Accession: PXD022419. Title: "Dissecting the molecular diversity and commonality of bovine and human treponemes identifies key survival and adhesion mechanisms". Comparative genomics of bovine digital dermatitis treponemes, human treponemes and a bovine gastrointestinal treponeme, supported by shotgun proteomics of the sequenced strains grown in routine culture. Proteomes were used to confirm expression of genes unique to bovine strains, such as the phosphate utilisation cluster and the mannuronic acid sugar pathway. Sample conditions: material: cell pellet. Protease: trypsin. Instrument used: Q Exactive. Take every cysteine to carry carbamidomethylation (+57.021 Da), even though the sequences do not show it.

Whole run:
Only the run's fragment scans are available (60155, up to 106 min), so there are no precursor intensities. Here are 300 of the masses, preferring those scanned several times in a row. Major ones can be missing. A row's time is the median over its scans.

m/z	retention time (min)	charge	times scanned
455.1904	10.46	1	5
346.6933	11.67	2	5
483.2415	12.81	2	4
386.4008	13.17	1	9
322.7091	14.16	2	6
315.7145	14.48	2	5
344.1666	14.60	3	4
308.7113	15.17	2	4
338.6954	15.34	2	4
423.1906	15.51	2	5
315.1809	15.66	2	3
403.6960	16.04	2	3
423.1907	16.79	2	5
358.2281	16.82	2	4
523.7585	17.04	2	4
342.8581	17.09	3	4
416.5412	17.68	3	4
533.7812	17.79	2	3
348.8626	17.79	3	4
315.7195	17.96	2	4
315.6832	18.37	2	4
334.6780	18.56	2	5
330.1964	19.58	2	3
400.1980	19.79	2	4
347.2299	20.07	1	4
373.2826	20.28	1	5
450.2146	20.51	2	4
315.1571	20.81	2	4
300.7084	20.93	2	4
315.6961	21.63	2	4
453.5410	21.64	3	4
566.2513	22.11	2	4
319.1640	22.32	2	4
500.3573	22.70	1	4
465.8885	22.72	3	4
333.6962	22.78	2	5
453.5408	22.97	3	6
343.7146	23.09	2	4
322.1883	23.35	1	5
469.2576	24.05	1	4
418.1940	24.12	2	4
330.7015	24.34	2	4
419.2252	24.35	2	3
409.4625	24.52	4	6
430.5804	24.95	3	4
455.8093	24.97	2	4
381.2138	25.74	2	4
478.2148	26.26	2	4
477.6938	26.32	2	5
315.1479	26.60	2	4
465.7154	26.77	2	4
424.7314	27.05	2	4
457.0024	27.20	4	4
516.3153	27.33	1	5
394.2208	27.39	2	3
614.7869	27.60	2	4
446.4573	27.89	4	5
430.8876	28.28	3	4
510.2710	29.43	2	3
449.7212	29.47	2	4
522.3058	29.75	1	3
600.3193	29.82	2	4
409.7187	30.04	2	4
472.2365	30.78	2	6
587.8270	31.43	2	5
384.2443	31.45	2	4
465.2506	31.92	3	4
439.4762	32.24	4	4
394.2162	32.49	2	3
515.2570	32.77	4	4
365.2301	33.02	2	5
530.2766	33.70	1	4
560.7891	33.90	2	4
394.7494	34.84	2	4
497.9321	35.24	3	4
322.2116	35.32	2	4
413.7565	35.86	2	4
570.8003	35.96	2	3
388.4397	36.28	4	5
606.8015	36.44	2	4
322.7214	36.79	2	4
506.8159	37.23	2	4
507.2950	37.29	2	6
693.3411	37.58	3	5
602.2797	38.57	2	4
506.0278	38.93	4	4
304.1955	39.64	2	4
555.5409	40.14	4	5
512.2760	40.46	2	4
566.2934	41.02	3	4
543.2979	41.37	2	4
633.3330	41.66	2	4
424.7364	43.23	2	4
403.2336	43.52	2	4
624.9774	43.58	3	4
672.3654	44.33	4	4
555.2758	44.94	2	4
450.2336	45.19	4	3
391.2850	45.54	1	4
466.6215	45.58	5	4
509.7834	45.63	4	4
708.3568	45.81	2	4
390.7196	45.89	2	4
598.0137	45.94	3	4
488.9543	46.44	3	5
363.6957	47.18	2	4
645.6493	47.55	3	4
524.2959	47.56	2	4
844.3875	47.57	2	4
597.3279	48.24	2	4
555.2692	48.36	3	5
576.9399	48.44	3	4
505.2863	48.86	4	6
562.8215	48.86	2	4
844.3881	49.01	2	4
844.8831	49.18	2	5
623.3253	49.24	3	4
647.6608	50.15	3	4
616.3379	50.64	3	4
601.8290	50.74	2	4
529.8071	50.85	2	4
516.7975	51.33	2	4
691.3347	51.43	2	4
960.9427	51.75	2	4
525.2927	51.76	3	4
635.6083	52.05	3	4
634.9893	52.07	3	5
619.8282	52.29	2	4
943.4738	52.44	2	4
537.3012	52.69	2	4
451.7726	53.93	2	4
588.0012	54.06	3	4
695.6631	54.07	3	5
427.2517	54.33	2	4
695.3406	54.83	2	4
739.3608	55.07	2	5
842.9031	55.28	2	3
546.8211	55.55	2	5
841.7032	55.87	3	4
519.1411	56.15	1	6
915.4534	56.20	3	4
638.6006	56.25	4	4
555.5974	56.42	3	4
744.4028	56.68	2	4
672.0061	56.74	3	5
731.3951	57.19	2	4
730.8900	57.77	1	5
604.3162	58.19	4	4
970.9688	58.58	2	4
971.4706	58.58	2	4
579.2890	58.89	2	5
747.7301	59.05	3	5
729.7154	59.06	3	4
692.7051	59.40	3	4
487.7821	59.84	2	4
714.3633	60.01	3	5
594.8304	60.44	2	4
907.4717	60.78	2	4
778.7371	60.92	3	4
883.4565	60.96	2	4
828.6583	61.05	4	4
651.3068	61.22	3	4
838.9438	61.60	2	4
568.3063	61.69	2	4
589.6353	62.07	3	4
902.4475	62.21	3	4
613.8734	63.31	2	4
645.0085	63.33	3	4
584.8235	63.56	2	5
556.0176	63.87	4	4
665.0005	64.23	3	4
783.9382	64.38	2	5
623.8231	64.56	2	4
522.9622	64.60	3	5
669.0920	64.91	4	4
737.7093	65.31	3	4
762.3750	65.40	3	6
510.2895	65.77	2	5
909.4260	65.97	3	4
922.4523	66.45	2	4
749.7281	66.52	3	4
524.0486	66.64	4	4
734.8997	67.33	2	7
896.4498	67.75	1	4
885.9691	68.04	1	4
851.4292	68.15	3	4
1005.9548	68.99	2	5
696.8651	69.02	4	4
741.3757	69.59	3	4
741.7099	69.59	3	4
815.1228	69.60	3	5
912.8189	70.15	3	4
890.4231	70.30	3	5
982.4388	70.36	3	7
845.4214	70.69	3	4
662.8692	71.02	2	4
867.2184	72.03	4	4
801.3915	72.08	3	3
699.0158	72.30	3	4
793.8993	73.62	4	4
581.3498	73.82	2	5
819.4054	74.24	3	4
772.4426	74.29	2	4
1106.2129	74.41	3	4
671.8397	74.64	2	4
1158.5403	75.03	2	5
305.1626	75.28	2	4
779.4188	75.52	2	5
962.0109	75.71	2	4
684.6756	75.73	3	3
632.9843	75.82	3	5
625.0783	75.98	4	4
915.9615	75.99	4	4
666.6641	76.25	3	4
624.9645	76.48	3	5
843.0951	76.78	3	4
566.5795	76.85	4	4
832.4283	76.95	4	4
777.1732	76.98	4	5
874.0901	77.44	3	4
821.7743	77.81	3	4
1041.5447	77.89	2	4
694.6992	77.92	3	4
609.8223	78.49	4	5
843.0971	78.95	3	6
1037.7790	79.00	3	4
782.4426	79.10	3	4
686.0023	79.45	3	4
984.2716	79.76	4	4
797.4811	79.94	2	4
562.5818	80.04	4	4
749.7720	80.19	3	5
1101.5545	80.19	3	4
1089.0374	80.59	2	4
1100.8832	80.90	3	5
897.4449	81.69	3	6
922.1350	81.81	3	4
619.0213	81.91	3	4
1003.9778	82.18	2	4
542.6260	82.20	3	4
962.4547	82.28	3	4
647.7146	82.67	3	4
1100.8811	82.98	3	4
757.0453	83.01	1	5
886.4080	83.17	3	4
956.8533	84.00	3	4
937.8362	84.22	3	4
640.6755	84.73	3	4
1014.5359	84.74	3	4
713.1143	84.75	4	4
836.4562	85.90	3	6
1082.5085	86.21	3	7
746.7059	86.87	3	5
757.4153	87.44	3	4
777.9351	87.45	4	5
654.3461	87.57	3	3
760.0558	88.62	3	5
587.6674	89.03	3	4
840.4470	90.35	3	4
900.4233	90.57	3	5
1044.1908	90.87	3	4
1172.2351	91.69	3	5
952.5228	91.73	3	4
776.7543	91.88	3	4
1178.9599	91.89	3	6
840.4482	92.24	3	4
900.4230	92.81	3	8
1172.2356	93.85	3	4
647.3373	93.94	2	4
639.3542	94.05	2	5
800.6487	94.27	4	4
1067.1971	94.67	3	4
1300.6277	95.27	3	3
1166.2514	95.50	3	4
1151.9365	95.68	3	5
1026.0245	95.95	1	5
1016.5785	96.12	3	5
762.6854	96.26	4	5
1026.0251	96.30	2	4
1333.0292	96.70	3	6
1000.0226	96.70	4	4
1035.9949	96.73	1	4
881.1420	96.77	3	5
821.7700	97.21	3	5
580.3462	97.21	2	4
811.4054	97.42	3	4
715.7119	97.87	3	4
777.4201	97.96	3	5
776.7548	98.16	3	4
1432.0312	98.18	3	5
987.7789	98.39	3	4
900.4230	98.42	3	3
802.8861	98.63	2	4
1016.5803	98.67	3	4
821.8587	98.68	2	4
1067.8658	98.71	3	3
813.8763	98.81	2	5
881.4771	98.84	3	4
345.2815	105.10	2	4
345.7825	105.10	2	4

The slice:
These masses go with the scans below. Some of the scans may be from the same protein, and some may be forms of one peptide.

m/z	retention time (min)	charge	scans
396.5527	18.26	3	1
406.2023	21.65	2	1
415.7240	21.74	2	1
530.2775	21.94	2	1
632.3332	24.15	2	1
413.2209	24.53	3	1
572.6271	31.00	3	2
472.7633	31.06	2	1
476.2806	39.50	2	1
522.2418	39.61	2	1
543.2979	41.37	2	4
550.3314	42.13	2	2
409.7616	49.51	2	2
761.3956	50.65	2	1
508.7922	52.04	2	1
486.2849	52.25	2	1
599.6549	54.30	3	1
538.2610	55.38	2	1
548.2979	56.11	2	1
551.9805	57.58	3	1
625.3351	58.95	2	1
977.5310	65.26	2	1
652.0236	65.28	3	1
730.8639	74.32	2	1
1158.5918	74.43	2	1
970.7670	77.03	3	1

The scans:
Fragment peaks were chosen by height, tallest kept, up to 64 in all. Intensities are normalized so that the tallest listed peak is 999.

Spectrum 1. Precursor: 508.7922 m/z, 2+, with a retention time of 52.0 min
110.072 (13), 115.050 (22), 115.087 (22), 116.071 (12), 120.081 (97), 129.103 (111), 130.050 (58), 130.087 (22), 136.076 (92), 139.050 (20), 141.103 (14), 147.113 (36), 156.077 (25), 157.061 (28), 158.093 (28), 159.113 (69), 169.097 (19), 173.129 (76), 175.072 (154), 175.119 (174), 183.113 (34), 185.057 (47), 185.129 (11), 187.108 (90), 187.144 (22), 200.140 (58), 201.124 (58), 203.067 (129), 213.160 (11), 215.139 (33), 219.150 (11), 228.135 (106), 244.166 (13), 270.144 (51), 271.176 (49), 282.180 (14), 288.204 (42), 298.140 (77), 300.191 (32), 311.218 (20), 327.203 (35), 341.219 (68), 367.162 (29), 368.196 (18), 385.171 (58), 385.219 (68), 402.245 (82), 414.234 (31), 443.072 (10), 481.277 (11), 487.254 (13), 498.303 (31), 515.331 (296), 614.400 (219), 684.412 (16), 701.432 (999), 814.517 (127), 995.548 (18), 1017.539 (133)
Ions assigned: 175.119 y1 +R, 288.204 y2 +I, 402.245 y3 +N, 515.331 y4 +L, 614.400 y5 +V, 701.432 y6 +S, 814.517 y7 +I, 203.067 b2 +DS, 158.093 y1-NH3, 271.176 y2-NH3, 385.219 y3-NH3, 498.303 y4-NH3, 684.412 y6-NH3, 185.057 b2-H2O, 298.140 b3-H2O, 385.171 b4-H2O, 175.072 a2, 159.113 int. SV-CO, 169.097 int. SV-H2O, 173.129 int. SI-CO, 183.113 int. SI-H2O, 187.108 int. SV, 200.140 int. LN-CO, 201.124 int. SI, 213.160 int. VL, 228.135 int. LN, 282.180 int. ISV-H2O, 300.191 int. ISV, 327.203 int. VLN, 341.219 int. LNI, 414.234 int. SVLN
Candidate peptides:
1) DSISVLNIR (confidence 0.99)

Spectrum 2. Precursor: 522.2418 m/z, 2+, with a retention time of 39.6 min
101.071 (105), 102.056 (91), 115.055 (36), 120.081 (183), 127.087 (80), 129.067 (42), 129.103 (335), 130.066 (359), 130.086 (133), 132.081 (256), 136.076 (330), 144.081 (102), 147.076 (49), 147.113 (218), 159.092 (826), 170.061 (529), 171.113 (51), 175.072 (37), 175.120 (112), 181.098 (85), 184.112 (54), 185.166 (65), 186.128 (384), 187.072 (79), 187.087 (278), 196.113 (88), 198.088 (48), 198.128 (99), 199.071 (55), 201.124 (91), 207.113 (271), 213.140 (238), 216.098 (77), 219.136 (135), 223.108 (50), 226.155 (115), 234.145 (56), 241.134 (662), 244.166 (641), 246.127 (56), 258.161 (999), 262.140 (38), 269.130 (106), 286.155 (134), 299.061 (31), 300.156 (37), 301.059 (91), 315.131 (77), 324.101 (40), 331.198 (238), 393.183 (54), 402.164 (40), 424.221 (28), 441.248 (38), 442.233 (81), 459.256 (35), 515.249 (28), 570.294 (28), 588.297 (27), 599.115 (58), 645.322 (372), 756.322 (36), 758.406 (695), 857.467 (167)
Ions assigned: 147.113 y1 +K, 262.140 y2 +D, 393.183 y3 +M, 756.322 y6 +AEY, 175.072 b2 +SS, 129.103 y1-H2O, 130.086 y1-NH3, 147.076 a2, 102.056 imm E, 136.076 imm Y
Candidate peptides:
1) SSLAEYMDK (confidence 0.90)
Further peaks fit a co-eluting peptide: WVLGEQSPK, charge 2, m/z 522.28; its peaks: 244.166 y2, 286.155 b2, 331.198 y3, 459.256 y4, 588.297 y5, 645.322 y6, 758.406 y7

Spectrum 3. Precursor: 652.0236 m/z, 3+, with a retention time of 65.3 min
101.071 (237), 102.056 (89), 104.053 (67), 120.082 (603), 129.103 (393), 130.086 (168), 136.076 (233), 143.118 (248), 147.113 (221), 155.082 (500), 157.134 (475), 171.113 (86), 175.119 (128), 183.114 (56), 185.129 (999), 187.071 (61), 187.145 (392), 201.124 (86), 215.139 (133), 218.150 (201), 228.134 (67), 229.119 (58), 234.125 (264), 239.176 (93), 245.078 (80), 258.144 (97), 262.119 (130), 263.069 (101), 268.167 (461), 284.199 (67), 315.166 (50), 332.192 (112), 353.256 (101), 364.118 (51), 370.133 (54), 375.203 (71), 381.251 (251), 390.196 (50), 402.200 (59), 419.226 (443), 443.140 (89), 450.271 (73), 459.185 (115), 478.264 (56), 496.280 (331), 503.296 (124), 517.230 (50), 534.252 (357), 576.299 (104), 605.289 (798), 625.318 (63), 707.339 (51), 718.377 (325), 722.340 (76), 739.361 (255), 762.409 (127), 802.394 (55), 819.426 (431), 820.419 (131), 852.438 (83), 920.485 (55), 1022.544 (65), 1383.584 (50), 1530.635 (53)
Ions assigned: 147.113 y1 +K, 218.150 y2 +A, 332.192 y3 +N, 419.226 y4 +S, 534.252 y5 +D, 605.289 y6 +A, 718.377 y7 +I, 819.426 y8 +T, 185.129 b2 +LA, 284.199 b3 +V, 381.251 b4 +P, 1022.544 b10, 129.103 y1-H2O, 130.086 y1-NH3, 201.124 y2-NH3, 315.166 y3-NH3, 402.200 y4-NH3, 517.230 y5-NH3, 802.394 y8-NH3, 157.134 a2, 353.256 a4, 143.118 int. AV-CO, 155.082 int. PG, 171.113 int. AV, 187.071 int. AD, 187.145 int. IT-CO, 215.139 int. IT, 228.134 int. NI, 229.119 int. LD, 245.078 int. DE, 268.167 int. AVP, 496.280 int. PGLLD, 625.318 int. PGLLDE, 102.056 imm E
Candidate peptides:
1) LAVPGLLDENITIADSNAK (confidence 0.99)
Further peaks fit a co-eluting peptide: NFIVFEGIDGTGTTSQLR, charge 3, m/z 652.34; its peaks: 175.119 y1, 262.119 b2, 375.203 b3, 503.296 y4, 762.409 y7, 920.485 b8

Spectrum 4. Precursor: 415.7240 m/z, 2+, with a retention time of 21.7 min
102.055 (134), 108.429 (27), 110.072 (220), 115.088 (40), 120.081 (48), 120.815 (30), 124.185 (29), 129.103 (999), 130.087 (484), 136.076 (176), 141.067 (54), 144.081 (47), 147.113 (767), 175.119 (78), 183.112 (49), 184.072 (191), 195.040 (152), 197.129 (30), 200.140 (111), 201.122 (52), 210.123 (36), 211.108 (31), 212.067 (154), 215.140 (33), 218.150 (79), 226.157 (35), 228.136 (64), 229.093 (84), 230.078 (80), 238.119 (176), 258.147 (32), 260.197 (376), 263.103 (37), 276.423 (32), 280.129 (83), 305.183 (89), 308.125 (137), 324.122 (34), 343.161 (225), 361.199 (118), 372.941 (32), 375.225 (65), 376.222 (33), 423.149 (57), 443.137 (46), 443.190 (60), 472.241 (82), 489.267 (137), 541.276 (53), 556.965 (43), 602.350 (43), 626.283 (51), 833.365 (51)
Ions assigned: 147.113 y1 +K, 260.197 y2 +I, 375.225 y3 +D, 489.267 y4 +N, 602.350 y5 +L, 229.093 b2 +NN, 129.103 y1-H2O, 130.087 y1-NH3, 472.241 y4-NH3, 212.067 b2-NH3, 343.161 int. LND
Candidate peptides:
1) NNLNDIK (confidence 0.99)

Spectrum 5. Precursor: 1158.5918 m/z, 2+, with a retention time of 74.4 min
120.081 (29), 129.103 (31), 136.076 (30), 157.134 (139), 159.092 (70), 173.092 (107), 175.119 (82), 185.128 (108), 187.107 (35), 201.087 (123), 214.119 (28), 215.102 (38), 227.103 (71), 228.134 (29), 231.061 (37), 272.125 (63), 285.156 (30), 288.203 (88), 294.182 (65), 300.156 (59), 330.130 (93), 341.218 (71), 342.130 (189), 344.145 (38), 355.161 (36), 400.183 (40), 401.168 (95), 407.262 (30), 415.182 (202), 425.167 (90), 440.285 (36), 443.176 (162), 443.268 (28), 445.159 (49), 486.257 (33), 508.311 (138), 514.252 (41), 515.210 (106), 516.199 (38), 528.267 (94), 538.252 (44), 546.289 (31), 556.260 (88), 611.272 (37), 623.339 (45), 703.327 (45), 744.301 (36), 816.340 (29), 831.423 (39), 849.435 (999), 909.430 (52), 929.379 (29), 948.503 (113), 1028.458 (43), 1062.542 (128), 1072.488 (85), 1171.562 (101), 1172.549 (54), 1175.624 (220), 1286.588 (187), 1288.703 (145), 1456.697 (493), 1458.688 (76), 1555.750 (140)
Ions assigned: 294.182 y2 +FK, 407.262 y3 +L, 508.311 y4 +T, 623.339 y5 +D, 849.435 y7 +PE, 948.503 y8 +V, 1062.542 y9 +N, 1175.624 y10 +I, 1288.703 y11 +I, 185.128 b2 +AL, 300.156 b3 +D, 415.182 b4 +D, 514.252 b5 +V, 744.301 b7 +DD, 929.379 b9 +AN, 1028.458 b10 +V, 129.103 y1-H2O, 831.423 y7-H2O, 611.272 b6-H2O, 157.134 a2, 486.257 a5, 187.107 int. DV-CO, 214.119 int. NV, 215.102 int. DV, 227.103 int. PE, 228.134 int. IN, 231.061 int. DD, 285.156 int. ANV, 330.130 int. DDV, 341.218 int. IIN, 342.130 int. PED, 344.145 int. LDD, 400.183 int. DANV, 401.168 int. VDDA, 440.285 int. NVII, 443.176 int. PEDT, 445.159 int. DDVD, 556.260 int. PEDTL, 703.327 int. PEDTLF, 120.081 imm F
Candidate peptides:
1) ALDDVDDANVIINVPEDTLFK (confidence 0.99)
Further peaks fit a co-eluting peptide: AEATSDWVGIDVYFSEEEIR, charge 2, m/z 1158.54; its peaks: 175.119 y1, 201.087 b2, 272.125 b3, 288.203 y2, 546.289 y4, 909.430 y7, 1072.488 y8, 1171.562 y9, 1286.588 y10, 1456.697 y12

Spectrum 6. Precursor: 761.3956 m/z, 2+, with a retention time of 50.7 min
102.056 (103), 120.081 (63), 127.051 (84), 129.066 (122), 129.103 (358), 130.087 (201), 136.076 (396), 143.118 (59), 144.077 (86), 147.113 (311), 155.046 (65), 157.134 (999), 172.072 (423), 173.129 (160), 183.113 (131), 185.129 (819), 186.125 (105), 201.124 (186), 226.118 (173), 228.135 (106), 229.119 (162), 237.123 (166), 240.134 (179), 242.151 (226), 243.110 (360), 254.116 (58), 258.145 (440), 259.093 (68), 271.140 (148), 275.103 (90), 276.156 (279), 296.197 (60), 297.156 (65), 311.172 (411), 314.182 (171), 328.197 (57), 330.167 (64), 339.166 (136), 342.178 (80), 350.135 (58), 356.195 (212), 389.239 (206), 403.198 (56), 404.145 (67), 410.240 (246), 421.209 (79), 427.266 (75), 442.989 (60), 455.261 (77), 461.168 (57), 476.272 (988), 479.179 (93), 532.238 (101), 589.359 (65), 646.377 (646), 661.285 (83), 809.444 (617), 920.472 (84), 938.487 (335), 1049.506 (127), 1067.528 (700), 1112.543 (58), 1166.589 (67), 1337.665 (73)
Ions assigned: 147.113 y1 +K, 276.156 y2 +E, 389.239 y3 +L, 476.272 y4 +S, 589.359 y5 +I, 646.377 y6 +G, 809.444 y7 +Y, 938.487 y8 +E, 1067.528 y9 +E, 1166.589 y10 +V, 1337.665 y12 +GN, 185.129 b2 +LA, 242.151 b3 +G, 356.195 b4 +N, 455.261 b5 +V, 129.103 y1-H2O, 130.087 y1-NH3, 258.145 y2-H2O, 920.472 y8-H2O, 1049.506 y9-H2O, 339.166 b4-NH3, 157.134 a2, 328.197 a4, 427.266 a5, 129.066 int. AG, 144.077 int. GN-CO, 172.072 int. GN, 173.129 int. IS-CO, 183.113 int. IS-H2O, 201.124 int. IS, 229.119 int. VE, 243.110 int. AGN, 259.093 int. EE, 271.140 int. GNV, 330.167 int. SLE, 342.178 int. AGNV, 350.135 int. EYG, 421.209 int. YGIS, 479.179 int. EEYG, 102.056 imm E, 136.076 imm Y
Candidate peptides:
1) LAGNVEEYGISLEK (confidence 0.99)

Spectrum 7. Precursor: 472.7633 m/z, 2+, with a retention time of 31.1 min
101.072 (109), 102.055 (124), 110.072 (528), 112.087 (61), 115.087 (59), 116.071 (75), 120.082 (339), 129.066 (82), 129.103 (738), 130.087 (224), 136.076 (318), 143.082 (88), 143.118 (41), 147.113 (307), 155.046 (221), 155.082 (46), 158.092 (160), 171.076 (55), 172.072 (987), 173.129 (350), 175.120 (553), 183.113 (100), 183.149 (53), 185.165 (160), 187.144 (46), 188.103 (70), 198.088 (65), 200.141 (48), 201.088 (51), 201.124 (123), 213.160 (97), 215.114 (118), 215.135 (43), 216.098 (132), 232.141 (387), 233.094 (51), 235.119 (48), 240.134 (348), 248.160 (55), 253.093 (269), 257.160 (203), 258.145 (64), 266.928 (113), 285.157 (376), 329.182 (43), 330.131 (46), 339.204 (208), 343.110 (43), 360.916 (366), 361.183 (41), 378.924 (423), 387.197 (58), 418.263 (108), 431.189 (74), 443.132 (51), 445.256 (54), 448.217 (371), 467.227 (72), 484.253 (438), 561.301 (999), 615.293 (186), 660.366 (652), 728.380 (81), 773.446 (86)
Ions assigned: 175.120 y1 +R, 232.141 y2 +G, 361.183 y3 +E, 448.217 y4 +S, 561.301 y5 +I, 660.366 y6 +V, 172.072 b2 +GN, 285.157 b3 +L, 158.092 y1-NH3, 215.114 y2-NH3, 431.189 y4-NH3, 216.098 y4-NH3²⁺, 155.046 b2-NH3, 257.160 a3, 173.129 int. IS-CO, 183.113 int. IS-H2O, 185.165 int. LV-CO, 201.124 int. IS, 213.160 int. LV, 102.055 imm E, 112.087 imm R-NH3
Candidate peptides:
1) GNLVISEGR (confidence 0.99)
Further peaks fit a co-eluting peptide: NTLMPPDR, charge 2, m/z 472.24; its peaks: 329.182 b3, 387.197 y3, 484.253 y4, 615.293 y5, 728.380 y6

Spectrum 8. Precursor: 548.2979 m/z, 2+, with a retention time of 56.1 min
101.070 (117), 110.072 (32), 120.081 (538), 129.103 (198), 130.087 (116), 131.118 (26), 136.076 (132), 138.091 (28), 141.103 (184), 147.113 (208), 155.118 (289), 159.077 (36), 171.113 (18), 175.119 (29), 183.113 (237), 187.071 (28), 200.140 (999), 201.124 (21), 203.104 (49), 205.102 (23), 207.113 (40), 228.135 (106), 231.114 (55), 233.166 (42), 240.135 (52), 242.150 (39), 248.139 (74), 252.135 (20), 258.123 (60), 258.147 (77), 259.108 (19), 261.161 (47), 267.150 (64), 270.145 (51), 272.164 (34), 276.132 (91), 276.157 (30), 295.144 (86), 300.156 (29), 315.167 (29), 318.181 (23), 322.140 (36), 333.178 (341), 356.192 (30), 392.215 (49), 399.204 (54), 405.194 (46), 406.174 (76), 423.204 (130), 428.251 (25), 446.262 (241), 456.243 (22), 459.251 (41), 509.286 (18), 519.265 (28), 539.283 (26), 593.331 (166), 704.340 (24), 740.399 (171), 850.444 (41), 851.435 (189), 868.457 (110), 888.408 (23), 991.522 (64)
Ions assigned: 147.113 y1 +K, 276.157 y2 +E, 333.178 y3 +G, 446.262 y4 +L, 593.331 y5 +F, 740.399 y6 +F, 868.457 y7 +Q, 228.135 b2 +NI, 356.192 b3 +Q, 129.103 y1-H2O, 130.087 y1-NH3, 258.147 y2-H2O, 315.167 y3-H2O, 428.251 y4-H2O, 850.444 y7-H2O, 851.435 y7-NH3, 200.140 a2, 159.077 int. GE-CO, 171.113 int. LG, 187.071 int. GE, 233.166 int. FL-CO, 242.150 int. IQ, 261.161 int. FL, 267.150 int. FF-CO, 295.144 int. FF, 300.156 int. LGE, 318.181 int. FLG, 423.204 int. QFF, 101.070 imm Q, 120.081 imm F
Candidate peptides:
1) NIQFFLGEK (confidence 0.99)

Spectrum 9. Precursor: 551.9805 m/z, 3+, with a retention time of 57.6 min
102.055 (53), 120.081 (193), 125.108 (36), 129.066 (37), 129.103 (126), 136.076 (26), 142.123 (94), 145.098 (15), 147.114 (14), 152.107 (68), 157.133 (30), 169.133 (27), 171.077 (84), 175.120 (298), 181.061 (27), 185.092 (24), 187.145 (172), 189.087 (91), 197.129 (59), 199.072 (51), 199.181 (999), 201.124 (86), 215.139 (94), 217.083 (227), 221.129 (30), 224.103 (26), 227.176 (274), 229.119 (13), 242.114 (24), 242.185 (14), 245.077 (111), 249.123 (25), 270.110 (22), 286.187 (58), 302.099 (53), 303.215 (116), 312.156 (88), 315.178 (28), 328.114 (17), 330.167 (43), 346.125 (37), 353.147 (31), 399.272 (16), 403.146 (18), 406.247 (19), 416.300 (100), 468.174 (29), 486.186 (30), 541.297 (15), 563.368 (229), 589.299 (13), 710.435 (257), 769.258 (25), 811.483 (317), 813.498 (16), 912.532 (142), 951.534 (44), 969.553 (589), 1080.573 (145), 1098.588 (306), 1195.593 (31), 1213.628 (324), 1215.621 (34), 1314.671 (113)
Ions assigned: 175.120 y1 +R, 303.215 y2 +K, 416.300 y3 +I, 563.368 y4 +F, 710.435 y5 +F, 811.483 y6 +T, 406.247 y6²⁺, 912.532 y7 +T, 969.553 y8 +G, 1098.588 y9 +E, 1213.628 y10 +D, 1314.671 y11 +T, 227.176 b2 +LI, 286.187 y2-NH3, 399.272 y3-NH3, 951.534 y8-H2O, 199.181 a2, 187.145 int. LT-CO, 189.087 int. TD-CO, 197.129 int. LT-H2O, 199.072 int. TD-H2O, 215.139 int. LT, 217.083 int. TD, 221.129 int. TF-CO, 242.185 int. IK, 245.077 int. DE, 249.123 int. TF, 302.099 int. DEG, 312.156 int. LTD-H2O, 328.114 int. TDE-H2O, 330.167 int. LTD, 346.125 int. TDE, 403.146 int. TDEG, 102.055 imm E, 120.081 imm F
Candidate peptides:
1) LILTDEGTTFFIKR (confidence 0.99)

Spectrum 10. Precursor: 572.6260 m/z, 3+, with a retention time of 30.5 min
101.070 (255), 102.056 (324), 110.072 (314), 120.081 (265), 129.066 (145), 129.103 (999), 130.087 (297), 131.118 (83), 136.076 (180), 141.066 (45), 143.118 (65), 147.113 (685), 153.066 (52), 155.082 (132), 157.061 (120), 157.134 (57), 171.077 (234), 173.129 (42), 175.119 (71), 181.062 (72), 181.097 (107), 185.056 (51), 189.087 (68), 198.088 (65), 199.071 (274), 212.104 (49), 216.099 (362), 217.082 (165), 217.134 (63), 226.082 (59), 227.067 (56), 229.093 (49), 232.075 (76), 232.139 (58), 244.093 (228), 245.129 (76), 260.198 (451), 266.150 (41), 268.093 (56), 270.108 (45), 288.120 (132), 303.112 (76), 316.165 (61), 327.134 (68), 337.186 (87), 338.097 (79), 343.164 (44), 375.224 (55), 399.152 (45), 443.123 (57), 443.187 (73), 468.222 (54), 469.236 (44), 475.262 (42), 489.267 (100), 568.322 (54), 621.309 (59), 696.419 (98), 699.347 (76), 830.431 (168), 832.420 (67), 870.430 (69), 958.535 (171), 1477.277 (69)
Against scan 4, this peptide measures about 885.42 Da heavier. Recurring here: that scan's y1, y2, y3 and y4.
Ions assigned: 147.113 y1 +K, 260.198 y2 +I, 375.224 y3 +D, 489.267 y4 +N, 830.431 y7 +NNL, 958.535 y8 +K, 244.093 b2 +NE, 129.103 y1-H2O, 130.087 y1-NH3, 226.082 b2-H2O, 227.067 b2-NH3, 216.099 a2, 270.108 int. SEA-H2O, 288.120 int. SEA, 343.164 int. LND, 101.070 imm Q, 102.056 imm E
Candidate peptides:
1) NEQSEAVKNNLNDIK (confidence 0.99)

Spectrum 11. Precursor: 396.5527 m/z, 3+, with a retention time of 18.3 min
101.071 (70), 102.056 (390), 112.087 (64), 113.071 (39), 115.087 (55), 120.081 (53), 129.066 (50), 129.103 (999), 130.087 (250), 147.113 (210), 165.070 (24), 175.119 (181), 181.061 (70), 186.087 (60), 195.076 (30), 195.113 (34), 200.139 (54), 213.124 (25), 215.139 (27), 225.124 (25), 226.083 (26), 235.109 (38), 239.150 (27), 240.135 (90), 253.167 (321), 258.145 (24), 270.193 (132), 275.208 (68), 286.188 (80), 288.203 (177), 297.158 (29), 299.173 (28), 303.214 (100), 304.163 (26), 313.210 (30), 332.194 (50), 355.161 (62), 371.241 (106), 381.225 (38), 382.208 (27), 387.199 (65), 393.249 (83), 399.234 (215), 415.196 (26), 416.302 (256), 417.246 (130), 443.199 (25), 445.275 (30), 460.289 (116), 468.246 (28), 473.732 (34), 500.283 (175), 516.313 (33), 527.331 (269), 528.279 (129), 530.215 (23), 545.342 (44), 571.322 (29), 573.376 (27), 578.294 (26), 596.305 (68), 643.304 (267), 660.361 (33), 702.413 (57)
Ions assigned: 147.113 y1 +K, 303.214 y2 +R, 416.302 y3 +L, 545.342 y4 +E, 660.361 y5 +D, 270.193 b2 +LR, 399.234 b3 +E, 528.279 b4 +E, 643.304 b5 +D, 129.103 y1-H2O, 130.087 y1-NH3, 286.188 y2-NH3, 200.139 y3-NH3²⁺, 527.331 y4-H2O, 253.167 b2-NH3, 381.225 b3-H2O, 382.208 b3-NH3, 371.241 a3, 500.283 a4, 415.196 int. REE, 102.056 imm E, 112.087 imm R-NH3
Candidate peptides:
1) LREEDELRK (confidence 0.99)

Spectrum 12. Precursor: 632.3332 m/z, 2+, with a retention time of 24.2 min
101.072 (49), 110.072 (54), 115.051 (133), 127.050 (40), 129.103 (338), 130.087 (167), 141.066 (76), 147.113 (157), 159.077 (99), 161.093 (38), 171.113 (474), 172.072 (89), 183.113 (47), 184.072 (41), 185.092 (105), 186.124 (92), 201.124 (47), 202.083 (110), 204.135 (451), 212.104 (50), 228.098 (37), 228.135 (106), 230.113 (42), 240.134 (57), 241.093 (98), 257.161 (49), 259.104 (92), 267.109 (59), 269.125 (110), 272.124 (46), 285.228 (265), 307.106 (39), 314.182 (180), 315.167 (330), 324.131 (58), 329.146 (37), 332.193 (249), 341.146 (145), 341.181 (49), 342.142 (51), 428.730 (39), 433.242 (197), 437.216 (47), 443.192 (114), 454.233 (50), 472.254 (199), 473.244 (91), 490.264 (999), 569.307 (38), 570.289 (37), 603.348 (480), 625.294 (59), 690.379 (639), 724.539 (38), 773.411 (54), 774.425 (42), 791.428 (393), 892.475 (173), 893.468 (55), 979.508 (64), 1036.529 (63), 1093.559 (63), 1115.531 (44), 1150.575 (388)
Ions assigned: 147.113 y1 +K, 204.135 y2 +G, 332.193 y3 +Q, 433.242 y4 +T, 490.264 y5 +G, 603.348 y6 +I, 690.379 y7 +S, 791.428 y8 +T, 892.475 y9 +T, 979.508 y10 +S, 1036.529 y11 +G, 1093.559 y12 +G, 1150.575 y13 +G, 171.113 b2 +LG, 228.135 b3 +G, 129.103 y1-H2O, 130.087 y1-NH3, 186.124 y2-H2O, 314.182 y3-H2O, 315.167 y3-NH3, 472.254 y5-H2O, 773.411 y8-H2O, 115.051 int. GG, 141.066 int. GT-H2O, 159.077 int. GT, 172.072 int. GGG, 183.113 int. SI-H2O, 184.072 int. GGS-H2O, 201.124 int. SI, 202.083 int. GGS, 212.104 int. TQ-H2O, 230.113 int. TQ, 259.104 int. GGGS, 101.072 imm Q
Candidate peptides:
1) LGGGSTTSIGTQGK (confidence 0.90)
2) IGGGSTTSIGTQGK (confidence 0.10)

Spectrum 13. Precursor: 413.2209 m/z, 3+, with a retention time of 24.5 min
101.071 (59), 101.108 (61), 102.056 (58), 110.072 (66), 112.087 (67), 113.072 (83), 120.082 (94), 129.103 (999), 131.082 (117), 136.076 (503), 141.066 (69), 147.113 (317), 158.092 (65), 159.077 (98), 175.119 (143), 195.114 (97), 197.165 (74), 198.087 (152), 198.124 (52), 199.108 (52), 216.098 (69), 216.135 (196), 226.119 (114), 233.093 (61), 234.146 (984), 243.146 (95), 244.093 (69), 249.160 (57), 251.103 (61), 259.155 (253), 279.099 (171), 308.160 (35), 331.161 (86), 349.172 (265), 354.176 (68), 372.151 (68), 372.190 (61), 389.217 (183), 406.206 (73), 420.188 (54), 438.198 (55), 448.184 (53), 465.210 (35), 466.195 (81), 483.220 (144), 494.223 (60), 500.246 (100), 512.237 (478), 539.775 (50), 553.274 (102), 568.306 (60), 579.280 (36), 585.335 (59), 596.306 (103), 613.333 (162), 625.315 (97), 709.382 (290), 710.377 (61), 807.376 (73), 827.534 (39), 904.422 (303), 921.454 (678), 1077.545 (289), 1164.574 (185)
Ions assigned: 147.113 y1 +K, 234.146 y2 +S, 349.172 y3 +D, 512.237 y4 +Y, 625.315 y5 +I, 243.146 b2 +KN, 372.190 b3 +E, 500.246 b4 +Q, 613.333 b5 +L, 129.103 y1-H2O, 216.135 y2-H2O, 331.161 y3-H2O, 494.223 y4-H2O, 226.119 b2-NH3, 113.072 b2-H2O²⁺, 354.176 b3-H2O, 483.220 b4-NH3, 596.306 b5-NH3, 709.382 b6-NH3, 101.108 a1, 585.335 a5, 216.098 int. NE-CO, 244.093 int. NE, 251.103 int. YD-CO, 279.099 int. YD, 372.151 int. NEQ, 101.071 imm Q, 102.056 imm E, 136.076 imm Y
Candidate peptides:
1) KNEQLIYDSK (confidence 0.99)

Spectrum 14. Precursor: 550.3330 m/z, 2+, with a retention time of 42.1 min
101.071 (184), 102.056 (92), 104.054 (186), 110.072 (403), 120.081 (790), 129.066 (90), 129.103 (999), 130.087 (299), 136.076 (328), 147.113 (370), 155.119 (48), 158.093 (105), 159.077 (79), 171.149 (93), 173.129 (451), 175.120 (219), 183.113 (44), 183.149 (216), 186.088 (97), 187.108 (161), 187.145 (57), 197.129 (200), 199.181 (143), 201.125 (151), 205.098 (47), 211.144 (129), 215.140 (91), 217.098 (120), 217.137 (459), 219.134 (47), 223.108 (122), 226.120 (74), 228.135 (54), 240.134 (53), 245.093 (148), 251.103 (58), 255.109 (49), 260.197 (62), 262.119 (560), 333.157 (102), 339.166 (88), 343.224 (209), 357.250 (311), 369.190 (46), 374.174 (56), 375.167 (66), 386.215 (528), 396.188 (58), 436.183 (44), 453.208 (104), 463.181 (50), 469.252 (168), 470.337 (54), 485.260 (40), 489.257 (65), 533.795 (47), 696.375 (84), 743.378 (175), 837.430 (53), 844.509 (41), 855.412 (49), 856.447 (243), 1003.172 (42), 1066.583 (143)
Ions assigned: 147.113 y1 +K, 260.197 y2 +L, 357.250 y3 +P, 470.337 y4 +L, 129.103 y1-H2O, 130.087 y1-NH3, 240.134 b2-NH3, 101.071 imm Q, 102.056 imm E, 104.054 imm M
Candidate peptides:
1) KQMLELPLK (confidence 0.90)

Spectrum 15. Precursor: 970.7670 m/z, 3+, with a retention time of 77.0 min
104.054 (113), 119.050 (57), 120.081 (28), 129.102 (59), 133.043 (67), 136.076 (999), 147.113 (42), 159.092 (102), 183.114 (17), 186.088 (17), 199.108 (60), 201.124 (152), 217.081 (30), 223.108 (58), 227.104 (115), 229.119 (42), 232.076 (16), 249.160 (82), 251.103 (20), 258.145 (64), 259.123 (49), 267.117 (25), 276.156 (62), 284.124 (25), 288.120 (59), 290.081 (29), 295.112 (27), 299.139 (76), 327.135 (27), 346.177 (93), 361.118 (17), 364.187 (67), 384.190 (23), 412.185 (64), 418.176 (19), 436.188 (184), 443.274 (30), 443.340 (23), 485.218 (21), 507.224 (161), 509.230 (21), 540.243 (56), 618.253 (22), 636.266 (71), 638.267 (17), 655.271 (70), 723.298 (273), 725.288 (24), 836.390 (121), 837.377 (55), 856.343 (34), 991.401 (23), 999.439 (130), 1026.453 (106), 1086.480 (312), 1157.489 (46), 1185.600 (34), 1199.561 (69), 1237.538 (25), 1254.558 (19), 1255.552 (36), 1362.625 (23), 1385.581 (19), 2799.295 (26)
Ions assigned: 147.113 y1 +K, 276.156 y2 +E, 436.188 y3 +C, 507.224 y4 +A, 636.266 y5 +E, 723.298 y6 +S, 836.390 y7 +L, 999.439 y8 +Y, 1086.480 y9 +S, 1199.561 y10 +I, 1362.625 y11 +Y, 229.119 b2 +DL, 1254.558 b12, 129.102 y1-H2O, 258.145 y2-H2O, 418.176 y3-H2O, 618.253 y5-H2O, 1237.538 b12-NH3, 201.124 a2, 186.088 int. GQ, 199.108 int. PE-CO, 217.081 int. SE, 223.108 int. SY-CO, 227.104 int. PE, 232.076 int. AC, 251.103 int. SY, 267.117 int. MY-CO, 284.124 int. PEG, 288.120 int. SEA, 290.081 int. CE, 295.112 int. MY, 299.139 int. YY-CO, 327.135 int. YY, 346.177 int. YIS-H2O, 361.118 int. EAC, 364.187 int. YIS, 412.185 int. PEGQ, 540.243 int. PEGQQ, 655.271 int. PEGQQD, 104.054 imm M, 133.043 imm C(cam), 136.076 imm Y
Candidate peptides:
1) DLPEGQQDSNLGMYYISYLSEACEK (confidence 0.99)

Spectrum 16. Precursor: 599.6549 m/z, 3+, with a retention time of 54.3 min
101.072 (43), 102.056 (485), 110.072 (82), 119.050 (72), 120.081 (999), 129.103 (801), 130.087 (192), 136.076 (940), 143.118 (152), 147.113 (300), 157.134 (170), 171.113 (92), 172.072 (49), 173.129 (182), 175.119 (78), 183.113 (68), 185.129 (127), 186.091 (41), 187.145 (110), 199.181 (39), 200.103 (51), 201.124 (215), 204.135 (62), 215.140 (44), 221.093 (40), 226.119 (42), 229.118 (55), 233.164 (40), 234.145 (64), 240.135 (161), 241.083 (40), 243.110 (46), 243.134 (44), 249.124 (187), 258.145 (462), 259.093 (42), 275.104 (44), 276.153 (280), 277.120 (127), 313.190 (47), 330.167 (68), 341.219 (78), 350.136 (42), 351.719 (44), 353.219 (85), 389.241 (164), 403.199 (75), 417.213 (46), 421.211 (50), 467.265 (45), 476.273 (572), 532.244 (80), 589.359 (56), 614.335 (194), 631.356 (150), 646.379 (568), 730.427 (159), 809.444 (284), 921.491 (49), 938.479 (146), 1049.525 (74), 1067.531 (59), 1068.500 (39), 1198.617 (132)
Compared with scan 6, the neutral mass is about 275.17 Da heavier. The peaks in common include scan 6's y2, y3, y4, y5, y6, y7, y8 and y9. Shifted by that mass: that scan's b4 to 631.356 (b6 here), b5 to 730.427 (b7 here).
Ions assigned: 147.113 y1 +K, 276.153 y2 +E, 389.241 y3 +L, 476.273 y4 +S, 589.359 y5 +I, 646.379 y6 +G, 809.444 y7 +Y, 938.479 y8 +E, 1067.531 y9 +E, 631.356 b6, 730.427 b7 +V, 129.103 y1-H2O, 130.087 y1-NH3, 258.145 y2-H2O, 1049.525 y9-H2O, 614.335 b6-NH3, 143.118 int. GI-CO, 157.134 int. LA-CO, 171.113 int. GI, 172.072 int. GN, 173.129 int. IS-CO, 183.113 int. IS-H2O, 185.129 int. LA, 201.124 int. IS, 215.140 int. LE-CO, 221.093 int. YG, 229.118 int. VE, 241.083 int. EE-H2O, 243.110 int. AGN, 243.134 int. LE, 259.093 int. EE, 330.167 int. SLE, 350.136 int. EYG, 421.211 int. YGIS, 102.056 imm E, 120.081 imm F, 136.076 imm Y
Candidate peptides:
1) FKLAGNVEEYGISLEK (confidence 0.99)

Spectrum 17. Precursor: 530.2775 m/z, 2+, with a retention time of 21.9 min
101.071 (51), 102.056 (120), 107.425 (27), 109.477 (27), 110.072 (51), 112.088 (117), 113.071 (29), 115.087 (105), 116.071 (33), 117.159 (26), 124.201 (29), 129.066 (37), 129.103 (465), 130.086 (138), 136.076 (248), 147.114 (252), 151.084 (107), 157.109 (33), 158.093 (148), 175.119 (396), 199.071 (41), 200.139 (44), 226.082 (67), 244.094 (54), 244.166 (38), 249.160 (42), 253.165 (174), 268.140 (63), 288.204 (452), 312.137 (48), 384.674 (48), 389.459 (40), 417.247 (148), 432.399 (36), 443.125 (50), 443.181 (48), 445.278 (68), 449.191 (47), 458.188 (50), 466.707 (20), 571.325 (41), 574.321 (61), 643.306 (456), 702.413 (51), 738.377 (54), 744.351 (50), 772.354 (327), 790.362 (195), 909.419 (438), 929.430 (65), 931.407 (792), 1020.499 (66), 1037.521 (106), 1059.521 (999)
Against scan 11, this peptide measures about 128.10 Da lighter. Recurring here: that scan's b5. Shifted by that mass: that scan's y2 to 175.119 (y1 here), y3 to 288.204 (y2 here), y4 to 417.247 (y3 here).
Ions assigned: 175.119 y1 +R, 288.204 y2 +L, 417.247 y3 +E, 790.362 y6 +EED, 643.306 b5, 772.354 b6 +E, 157.109 y1-H2O, 158.093 y1-NH3, 929.430 y7-NH3, 253.165 b2-NH3, 744.351 a6, 102.056 imm E, 112.088 imm R-NH3
Candidate peptides:
1) LREEDELR (confidence 0.95)

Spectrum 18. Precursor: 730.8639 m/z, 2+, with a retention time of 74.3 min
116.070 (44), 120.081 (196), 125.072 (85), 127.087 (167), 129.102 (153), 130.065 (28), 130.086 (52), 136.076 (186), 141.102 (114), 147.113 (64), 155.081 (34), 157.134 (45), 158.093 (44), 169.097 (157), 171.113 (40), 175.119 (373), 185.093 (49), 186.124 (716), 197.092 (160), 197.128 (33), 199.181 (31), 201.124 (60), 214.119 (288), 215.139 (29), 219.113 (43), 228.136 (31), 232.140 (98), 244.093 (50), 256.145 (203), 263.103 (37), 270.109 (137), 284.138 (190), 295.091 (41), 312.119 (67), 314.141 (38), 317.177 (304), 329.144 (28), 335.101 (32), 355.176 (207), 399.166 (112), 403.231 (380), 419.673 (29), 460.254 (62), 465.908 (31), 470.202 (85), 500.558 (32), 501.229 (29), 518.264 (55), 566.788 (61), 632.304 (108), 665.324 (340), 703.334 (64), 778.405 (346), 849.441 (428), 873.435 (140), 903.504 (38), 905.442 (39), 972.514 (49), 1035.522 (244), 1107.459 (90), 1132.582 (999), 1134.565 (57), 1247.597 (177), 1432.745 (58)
Ions assigned: 175.119 y1 +R, 403.231 y3 +VE, 518.264 y4 +D, 665.324 y5 +F, 778.405 y6 +I, 849.441 y7 +A, 1035.522 y8 +W, 1132.582 y9 +P, 566.788 y9²⁺, 1247.597 y10 +D, 214.119 b2 +NV, 329.144 b3 +D, 158.093 y1-NH3, 501.229 y4-NH3, 197.092 b2-NH3, 312.119 b3-NH3, 186.124 a2, 256.145 int. PW-CO, 263.103 int. FD, 284.138 int. PW, 355.176 int. PWA, 399.166 int. DPW, 470.202 int. DPWA, 120.081 imm F
Candidate peptides:
1) NVDPWAIFDVER (confidence 0.99)
Further peaks fit a co-eluting peptide: SSCM(+15.99)PVMGVAAIVGLAGDVEGR, charge 3, m/z 731.36; its peaks: 232.140 y2, 335.101 b3, 460.254 y4, 703.334 y7, 873.435 y9, 972.514 y10, 1107.459 b11

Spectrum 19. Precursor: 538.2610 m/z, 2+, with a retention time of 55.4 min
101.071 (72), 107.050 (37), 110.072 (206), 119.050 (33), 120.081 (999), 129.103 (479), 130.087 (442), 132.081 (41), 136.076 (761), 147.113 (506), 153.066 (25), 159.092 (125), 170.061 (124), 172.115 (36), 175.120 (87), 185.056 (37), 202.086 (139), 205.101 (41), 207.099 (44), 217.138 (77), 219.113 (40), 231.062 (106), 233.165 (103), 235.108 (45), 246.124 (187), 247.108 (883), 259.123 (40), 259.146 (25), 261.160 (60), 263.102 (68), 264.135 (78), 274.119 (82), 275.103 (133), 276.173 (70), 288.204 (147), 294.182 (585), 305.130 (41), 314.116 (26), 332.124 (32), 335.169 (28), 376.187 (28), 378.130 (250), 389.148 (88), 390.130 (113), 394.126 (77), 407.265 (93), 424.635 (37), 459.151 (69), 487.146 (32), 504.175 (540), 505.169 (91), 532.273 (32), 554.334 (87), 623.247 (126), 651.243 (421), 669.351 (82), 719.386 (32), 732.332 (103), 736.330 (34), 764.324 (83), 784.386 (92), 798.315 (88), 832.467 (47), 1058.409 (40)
Ions assigned: 147.113 y1 +K, 294.182 y2 +F, 407.265 y3 +I, 554.334 y4 +F, 784.386 y6 +DD, 129.103 y1-H2O, 130.087 y1-NH3, 276.173 y2-H2O, 274.119 b2-H2O, 275.103 b2-NH3, 389.148 b3-H2O, 390.130 b3-NH3, 504.175 b4-H2O, 651.243 b5-H2O, 764.324 b6-H2O, 101.071 a1, 264.135 a2, 231.062 int. DD, 233.165 int. FI-CO, 235.108 int. DF-CO, 261.160 int. FI, 263.102 int. DF, 376.187 int. DFI, 378.130 int. DDF, 394.126 int. YDD, 120.081 imm F, 136.076 imm Y
Candidate peptides:
1) QYDDFIFK (confidence 0.99)

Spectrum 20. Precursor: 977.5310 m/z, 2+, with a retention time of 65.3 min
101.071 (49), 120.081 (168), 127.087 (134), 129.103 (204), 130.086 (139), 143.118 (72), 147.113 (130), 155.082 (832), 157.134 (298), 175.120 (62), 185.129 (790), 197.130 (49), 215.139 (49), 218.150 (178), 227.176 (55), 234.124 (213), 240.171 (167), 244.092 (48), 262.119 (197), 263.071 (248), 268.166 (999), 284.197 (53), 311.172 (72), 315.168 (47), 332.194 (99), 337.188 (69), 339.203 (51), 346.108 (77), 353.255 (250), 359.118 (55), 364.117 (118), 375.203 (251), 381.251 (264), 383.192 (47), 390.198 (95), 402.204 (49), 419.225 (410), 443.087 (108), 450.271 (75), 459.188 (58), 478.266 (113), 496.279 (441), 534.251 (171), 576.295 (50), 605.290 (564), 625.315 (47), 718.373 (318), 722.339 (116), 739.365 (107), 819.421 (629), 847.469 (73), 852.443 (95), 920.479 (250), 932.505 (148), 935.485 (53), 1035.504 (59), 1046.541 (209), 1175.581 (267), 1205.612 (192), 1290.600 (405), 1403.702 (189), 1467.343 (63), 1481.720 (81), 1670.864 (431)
Same neutral mass as scan 3, in a different charge state and at about the same time. Shared peaks include scan 3's y1, y2, y3, y4, y5, y6, y7 and y8.
Ions assigned: 147.113 y1 +K, 218.150 y2 +A, 332.194 y3 +N, 419.225 y4 +S, 534.251 y5 +D, 605.290 y6 +A, 718.373 y7 +I, 819.421 y8 +T, 932.505 y9 +I, 1046.541 y10 +N, 1175.581 y11 +E, 1403.702 y13 +LD, 1670.864 y16 +PGL, 185.129 b2 +LA, 284.197 b3 +V, 381.251 b4 +P, 129.103 y1-H2O, 130.086 y1-NH3, 315.168 y3-NH3, 402.204 y4-NH3, 157.134 a2, 353.255 a4, 127.087 int. PG-CO, 155.082 int. PG, 197.130 int. VP, 215.139 int. IT, 227.176 int. LL, 244.092 int. EN, 268.166 int. AVP, 359.118 int. DEN, 496.279 int. PGLLD, 625.315 int. PGLLDE
Candidate peptides:
1) LAVPGLLDENITIADSNAK (confidence 0.99)
Further peaks fit a co-eluting peptide: NFIVFEGIDGTGTTSQLR, charge 2, m/z 978.00; its peaks: 175.120 y1, 262.119 b2, 375.203 b3, 920.479 y9, 1035.504 y10, 1205.612 y12, 1481.720 y14

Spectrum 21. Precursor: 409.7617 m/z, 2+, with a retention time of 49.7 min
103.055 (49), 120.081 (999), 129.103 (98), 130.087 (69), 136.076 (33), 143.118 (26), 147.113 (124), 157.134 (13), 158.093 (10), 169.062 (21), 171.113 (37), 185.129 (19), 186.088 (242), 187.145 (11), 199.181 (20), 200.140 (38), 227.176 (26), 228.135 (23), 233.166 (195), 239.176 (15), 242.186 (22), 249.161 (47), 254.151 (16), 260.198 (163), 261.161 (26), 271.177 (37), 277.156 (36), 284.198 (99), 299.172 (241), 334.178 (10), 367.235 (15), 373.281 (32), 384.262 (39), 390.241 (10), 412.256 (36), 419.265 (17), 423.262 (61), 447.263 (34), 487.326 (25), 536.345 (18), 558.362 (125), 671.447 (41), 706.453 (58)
Ions assigned: 147.113 y1 +K, 260.198 y2 +L, 373.281 y3 +I, 487.326 y4 +N, 558.362 y5 +A, 671.447 y6 +L, 261.161 b2 +FL, 129.103 y1-H2O, 130.087 y1-NH3, 242.186 y2-H2O, 233.166 a2, 157.134 int. LA-CO, 158.093 int. AN-CO, 185.129 int. LA, 186.088 int. AN, 199.181 int. IL-CO, 200.140 int. NI-CO, 227.176 int. IL, 228.135 int. NI, 299.172 int. LAN, 412.256 int. LANI, 120.081 imm F
Candidate peptides:
1) FLANILK (confidence 0.99)

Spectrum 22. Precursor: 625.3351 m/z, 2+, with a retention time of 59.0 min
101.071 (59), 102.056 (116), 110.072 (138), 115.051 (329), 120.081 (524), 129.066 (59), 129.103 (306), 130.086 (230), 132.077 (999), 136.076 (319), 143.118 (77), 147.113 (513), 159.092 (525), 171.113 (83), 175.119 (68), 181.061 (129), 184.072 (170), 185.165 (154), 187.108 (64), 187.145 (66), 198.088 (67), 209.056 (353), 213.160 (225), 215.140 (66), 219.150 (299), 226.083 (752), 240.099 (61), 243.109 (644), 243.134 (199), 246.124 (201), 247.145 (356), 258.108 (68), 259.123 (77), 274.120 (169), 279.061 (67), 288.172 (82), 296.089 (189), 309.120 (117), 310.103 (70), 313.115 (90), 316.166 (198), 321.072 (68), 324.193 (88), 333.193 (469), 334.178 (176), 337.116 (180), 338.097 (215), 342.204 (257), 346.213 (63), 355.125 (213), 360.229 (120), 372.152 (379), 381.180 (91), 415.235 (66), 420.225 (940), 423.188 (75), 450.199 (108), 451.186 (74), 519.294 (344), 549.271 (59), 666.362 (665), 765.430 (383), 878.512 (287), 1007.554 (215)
Ions assigned: 147.113 y1 +K, 333.193 y2 +W, 420.225 y3 +S, 519.294 y4 +V, 666.362 y5 +F, 765.430 y6 +V, 878.512 y7 +L, 1007.554 y8 +E, 243.109 b2 +NQ, 372.152 b3 +E, 129.103 y1-H2O, 130.086 y1-NH3, 316.166 y2-NH3, 226.083 b2-NH3, 355.125 b3-NH3, 185.165 int. LV-CO, 187.108 int. VS, 213.160 int. LV, 215.140 int. EL-CO, 219.150 int. VF-CO, 240.099 int. QE-H2O, 243.134 int. EL, 246.124 int. SW-CO, 247.145 int. VF, 258.108 int. QE, 274.120 int. SW, 324.193 int. ELV-H2O, 334.178 int. FVS, 342.204 int. ELV, 346.213 int. VFV, 360.229 int. LVF, 101.071 imm Q, 102.056 imm E, 120.081 imm F, 159.092 imm W
Candidate peptides:
1) NQELVFVSWK (confidence 0.99)

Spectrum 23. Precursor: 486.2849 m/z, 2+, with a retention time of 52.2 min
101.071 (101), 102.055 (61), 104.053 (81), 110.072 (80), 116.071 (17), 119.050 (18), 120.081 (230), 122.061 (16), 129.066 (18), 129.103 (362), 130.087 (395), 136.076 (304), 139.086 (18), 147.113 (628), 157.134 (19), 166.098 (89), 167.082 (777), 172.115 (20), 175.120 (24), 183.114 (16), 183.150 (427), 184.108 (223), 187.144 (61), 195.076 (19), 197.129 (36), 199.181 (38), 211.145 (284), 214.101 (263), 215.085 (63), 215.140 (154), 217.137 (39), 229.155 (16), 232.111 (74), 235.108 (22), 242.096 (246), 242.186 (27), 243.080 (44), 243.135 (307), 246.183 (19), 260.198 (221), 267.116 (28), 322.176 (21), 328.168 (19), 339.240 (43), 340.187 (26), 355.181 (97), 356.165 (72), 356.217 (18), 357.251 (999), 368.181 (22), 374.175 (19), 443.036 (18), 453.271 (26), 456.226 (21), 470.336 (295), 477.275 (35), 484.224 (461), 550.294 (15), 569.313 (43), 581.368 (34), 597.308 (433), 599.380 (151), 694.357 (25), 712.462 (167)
Compared with scan 14, the neutral mass is about 128.10 Da lighter. The peaks in common include that scan's y1, y2, y3 and y4.
Ions assigned: 147.113 y1 +K, 260.198 y2 +L, 357.251 y3 +P, 470.336 y4 +L, 599.380 y5 +E, 712.462 y6 +L, 129.103 y1-H2O, 130.087 y1-NH3, 242.186 y2-H2O, 339.240 y3-H2O, 581.368 y5-H2O, 242.096 b2-H2O, 243.080 b2-NH3, 355.181 b3-H2O, 356.165 b3-NH3, 484.224 b4-H2O, 597.308 b5-H2O, 694.357 b6-H2O, 101.071 a1, 232.111 a2, 477.275 parent-H2O²⁺, 183.150 int. LP-CO, 211.145 int. LP, 215.140 int. LE-CO, 243.135 int. LE, 322.176 int. ELP-H2O, 340.187 int. ELP, 356.217 int. LEL, 374.175 int. MLE, 453.271 int. LELP, 102.055 imm E, 104.053 imm M
Candidate peptides:
1) QMLELPLK (confidence 0.99)

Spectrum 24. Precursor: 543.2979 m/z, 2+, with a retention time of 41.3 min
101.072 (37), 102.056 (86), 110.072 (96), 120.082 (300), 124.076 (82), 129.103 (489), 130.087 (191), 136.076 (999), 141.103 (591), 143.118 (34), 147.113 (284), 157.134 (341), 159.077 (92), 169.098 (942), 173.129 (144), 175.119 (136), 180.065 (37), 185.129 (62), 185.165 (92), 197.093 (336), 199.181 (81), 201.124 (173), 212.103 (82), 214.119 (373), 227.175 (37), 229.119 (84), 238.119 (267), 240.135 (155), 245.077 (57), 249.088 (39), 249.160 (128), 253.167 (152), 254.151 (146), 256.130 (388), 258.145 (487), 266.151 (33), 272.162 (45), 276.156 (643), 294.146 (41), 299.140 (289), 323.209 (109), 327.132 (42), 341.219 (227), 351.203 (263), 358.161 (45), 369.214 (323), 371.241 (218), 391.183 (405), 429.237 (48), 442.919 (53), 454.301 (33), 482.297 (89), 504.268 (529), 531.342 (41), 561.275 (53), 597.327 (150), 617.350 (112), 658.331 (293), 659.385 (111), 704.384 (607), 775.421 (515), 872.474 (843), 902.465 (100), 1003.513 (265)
Ions assigned: 147.113 y1 +K, 276.156 y2 +E, 391.183 y3 +D, 504.268 y4 +I, 617.350 y5 +I, 704.384 y6 +S, 775.421 y7 +A, 872.474 y8 +P, 214.119 b2 +VN, 129.103 y1-H2O, 130.087 y1-NH3, 258.145 y2-H2O, 197.093 b2-NH3, 294.146 b3-NH3, 238.119 int. PAS-H2O, 254.151 int. ASI-H2O, 256.130 int. PAS, 272.162 int. ASI, 358.161 int. IDE, 369.214 int. PASI, 429.237 int. SIID, 482.297 int. PASII, 597.327 int. PASIID, 102.056 imm E
Candidate peptides:
1) VNPASIIDEK (confidence 0.99)

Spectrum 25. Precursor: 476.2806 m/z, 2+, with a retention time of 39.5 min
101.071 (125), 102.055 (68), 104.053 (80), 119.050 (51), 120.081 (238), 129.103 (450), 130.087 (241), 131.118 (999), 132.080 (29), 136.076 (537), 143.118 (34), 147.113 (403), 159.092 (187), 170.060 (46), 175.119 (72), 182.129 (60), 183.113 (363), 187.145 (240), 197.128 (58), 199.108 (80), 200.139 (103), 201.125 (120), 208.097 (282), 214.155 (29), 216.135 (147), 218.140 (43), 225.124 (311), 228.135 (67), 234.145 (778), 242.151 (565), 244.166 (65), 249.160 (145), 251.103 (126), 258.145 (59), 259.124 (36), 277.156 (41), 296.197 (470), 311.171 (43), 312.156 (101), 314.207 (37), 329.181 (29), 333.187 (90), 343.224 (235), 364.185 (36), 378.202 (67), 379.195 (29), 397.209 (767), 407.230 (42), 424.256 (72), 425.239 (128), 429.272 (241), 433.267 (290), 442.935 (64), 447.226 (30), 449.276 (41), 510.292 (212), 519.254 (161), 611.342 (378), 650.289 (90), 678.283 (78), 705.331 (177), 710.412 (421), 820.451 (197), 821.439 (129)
Ions assigned: 147.113 y1 +K, 234.145 y2 +S, 397.209 y3 +Y, 510.292 y4 +L, 611.342 y5 +T, 710.412 y6 +V, 242.151 b2 +LQ, 129.103 y1-H2O, 130.087 y1-NH3, 216.135 y2-H2O, 379.195 y3-H2O, 820.451 y7-H2O, 821.439 y7-NH3, 225.124 b2-NH3, 424.256 b4-H2O, 425.239 b4-NH3, 214.155 a2, 183.113 int. VT-H2O, 200.139 int. QV-CO, 201.125 int. VT, 228.135 int. QV, 249.160 int. LY-CO, 251.103 int. YS, 277.156 int. LY, 296.197 int. VTL-H2O, 311.171 int. QVT-H2O, 314.207 int. VTL, 329.181 int. QVT, 364.185 int. LYS, 378.202 int. TLY, 101.071 imm Q, 136.076 imm Y
Candidate peptides:
1) LQVTLYSK (confidence 0.70)
2) IQVTLYSK (confidence 0.25)

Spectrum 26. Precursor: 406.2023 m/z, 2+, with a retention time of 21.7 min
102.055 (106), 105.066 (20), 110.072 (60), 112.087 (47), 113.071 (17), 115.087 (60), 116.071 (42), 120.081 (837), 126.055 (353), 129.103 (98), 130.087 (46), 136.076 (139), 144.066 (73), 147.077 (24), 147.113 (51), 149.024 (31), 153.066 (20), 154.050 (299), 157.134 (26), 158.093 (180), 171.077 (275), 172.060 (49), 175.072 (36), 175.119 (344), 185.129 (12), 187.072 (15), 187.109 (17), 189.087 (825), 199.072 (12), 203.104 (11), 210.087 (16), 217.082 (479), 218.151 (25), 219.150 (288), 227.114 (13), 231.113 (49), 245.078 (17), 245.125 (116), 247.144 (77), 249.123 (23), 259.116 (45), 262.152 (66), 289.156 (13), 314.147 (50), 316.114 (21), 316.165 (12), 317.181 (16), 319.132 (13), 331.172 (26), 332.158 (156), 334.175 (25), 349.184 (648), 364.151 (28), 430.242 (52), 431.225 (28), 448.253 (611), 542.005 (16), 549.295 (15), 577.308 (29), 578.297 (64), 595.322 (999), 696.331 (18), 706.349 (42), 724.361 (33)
Ions assigned: 175.119 y1 +R, 262.152 y2 +S, 349.184 y3 +S, 448.253 y4 +V, 595.322 y5 +F, 724.361 y6 +E, 217.082 b2 +SE, 364.151 b3 +F, 158.093 y1-NH3, 245.125 y2-NH3, 331.172 y3-H2O, 332.158 y3-NH3, 430.242 y4-H2O, 431.225 y4-NH3, 577.308 y5-H2O, 578.297 y5-NH3, 289.156 y5-H2O²⁺, 706.349 y6-H2O, 199.072 b2-H2O, 189.087 a2, 147.077 int. SS-CO, 175.072 int. SS, 187.109 int. VS, 219.150 int. FV-CO, 247.144 int. FV, 316.165 int. FVS-H2O, 334.175 int. FVS, 102.055 imm E, 112.087 imm R-NH3, 120.081 imm F
Candidate peptides:
1) SEFVSSR (confidence 0.99)

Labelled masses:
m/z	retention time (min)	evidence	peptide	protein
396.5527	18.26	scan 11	LREEDELRK	fliF
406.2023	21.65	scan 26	SEFVSSR	Uncharacterized protein (A0A0B7GVD1)
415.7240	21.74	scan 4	NNLNDIK	Uncharacterized protein (A0A0B7GVD1)
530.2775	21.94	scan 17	LREEDELR	fliF
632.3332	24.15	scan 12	LGGGSTTSIGTQGK	Uncharacterized protein (A0A0B7GVD1)
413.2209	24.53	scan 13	KNEQLIYDSK	Uncharacterized protein (A0A0B7GVD1)
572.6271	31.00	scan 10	NEQSEAVKNNLNDIK	Uncharacterized protein (A0A0B7GVD1)
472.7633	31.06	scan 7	GNLVISEGR	fliF
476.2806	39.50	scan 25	LQVTLYSK (I or L uncertain)	Uncharacterized protein (A0A0B7GVD1)
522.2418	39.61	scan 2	SSLAEYMDK	Uncharacterized protein (A0A0B7GVD1)
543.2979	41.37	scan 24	VNPASIIDEK	Uncharacterized protein (A0A0B7GVD1)
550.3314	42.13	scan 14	KQMLELPLK	Uncharacterized protein (A0A0B7GVD1)
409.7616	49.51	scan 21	FLANILK	Uncharacterized protein (A0A0B7GVD1)
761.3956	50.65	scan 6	LAGNVEEYGISLEK	Uncharacterized protein (A0A0B7GVD1)
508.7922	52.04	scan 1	DSISVLNIR	fliF
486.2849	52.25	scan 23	QMLELPLK	Uncharacterized protein (A0A0B7GVD1)
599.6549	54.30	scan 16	FKLAGNVEEYGISLEK	Uncharacterized protein (A0A0B7GVD1)
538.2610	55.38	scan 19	QYDDFIFK	Uncharacterized protein (A0A0B7GVD1)
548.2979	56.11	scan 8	NIQFFLGEK	Uncharacterized protein (A0A0B7GVD1)
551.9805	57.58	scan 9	LILTDEGTTFFIKR	Uncharacterized protein (A0A0B7GVD1)
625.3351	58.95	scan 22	NQELVFVSWK	Uncharacterized protein (A0A0B7GVD1)
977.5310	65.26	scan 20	LAVPGLLDENITIADSNAK	fliF
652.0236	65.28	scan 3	LAVPGLLDENITIADSNAK	fliF
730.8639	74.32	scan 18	NVDPWAIFDVER	fliF
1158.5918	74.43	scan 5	ALDDVDDANVIINVPEDTLFK	fliF
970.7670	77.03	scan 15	DLPEGQQDSNLGMYYISYLSEACEK	Uncharacterized protein (A0A0B7GVD1)

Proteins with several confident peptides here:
- Scans 1, 3, 5, 7, 11, 17, 18 and 20: 7 peptides of Flagellar M-ring protein (fliF, A0A0B7GQF1, Treponema phagedenis). These scans cover residues 110-121, 147-167, 203-221, 400-408, 440-448 and 502-510 of its 567 residues.
- Scans 2, 4, 6, 8, 9, 10, 12, 13, 14, 15, 16, 19, 21, 22, 23, 24, 25 and 26: 18 peptides of Uncharacterized protein (FUT82_07425, A0A0B7GVD1, Treponema phagedenis). These scans cover residues 7-29, 36-51, 74-80, 98-105, 119-128, 135-151, 174-182, 213-221, 278-324 and 339-363 of its 389 residues.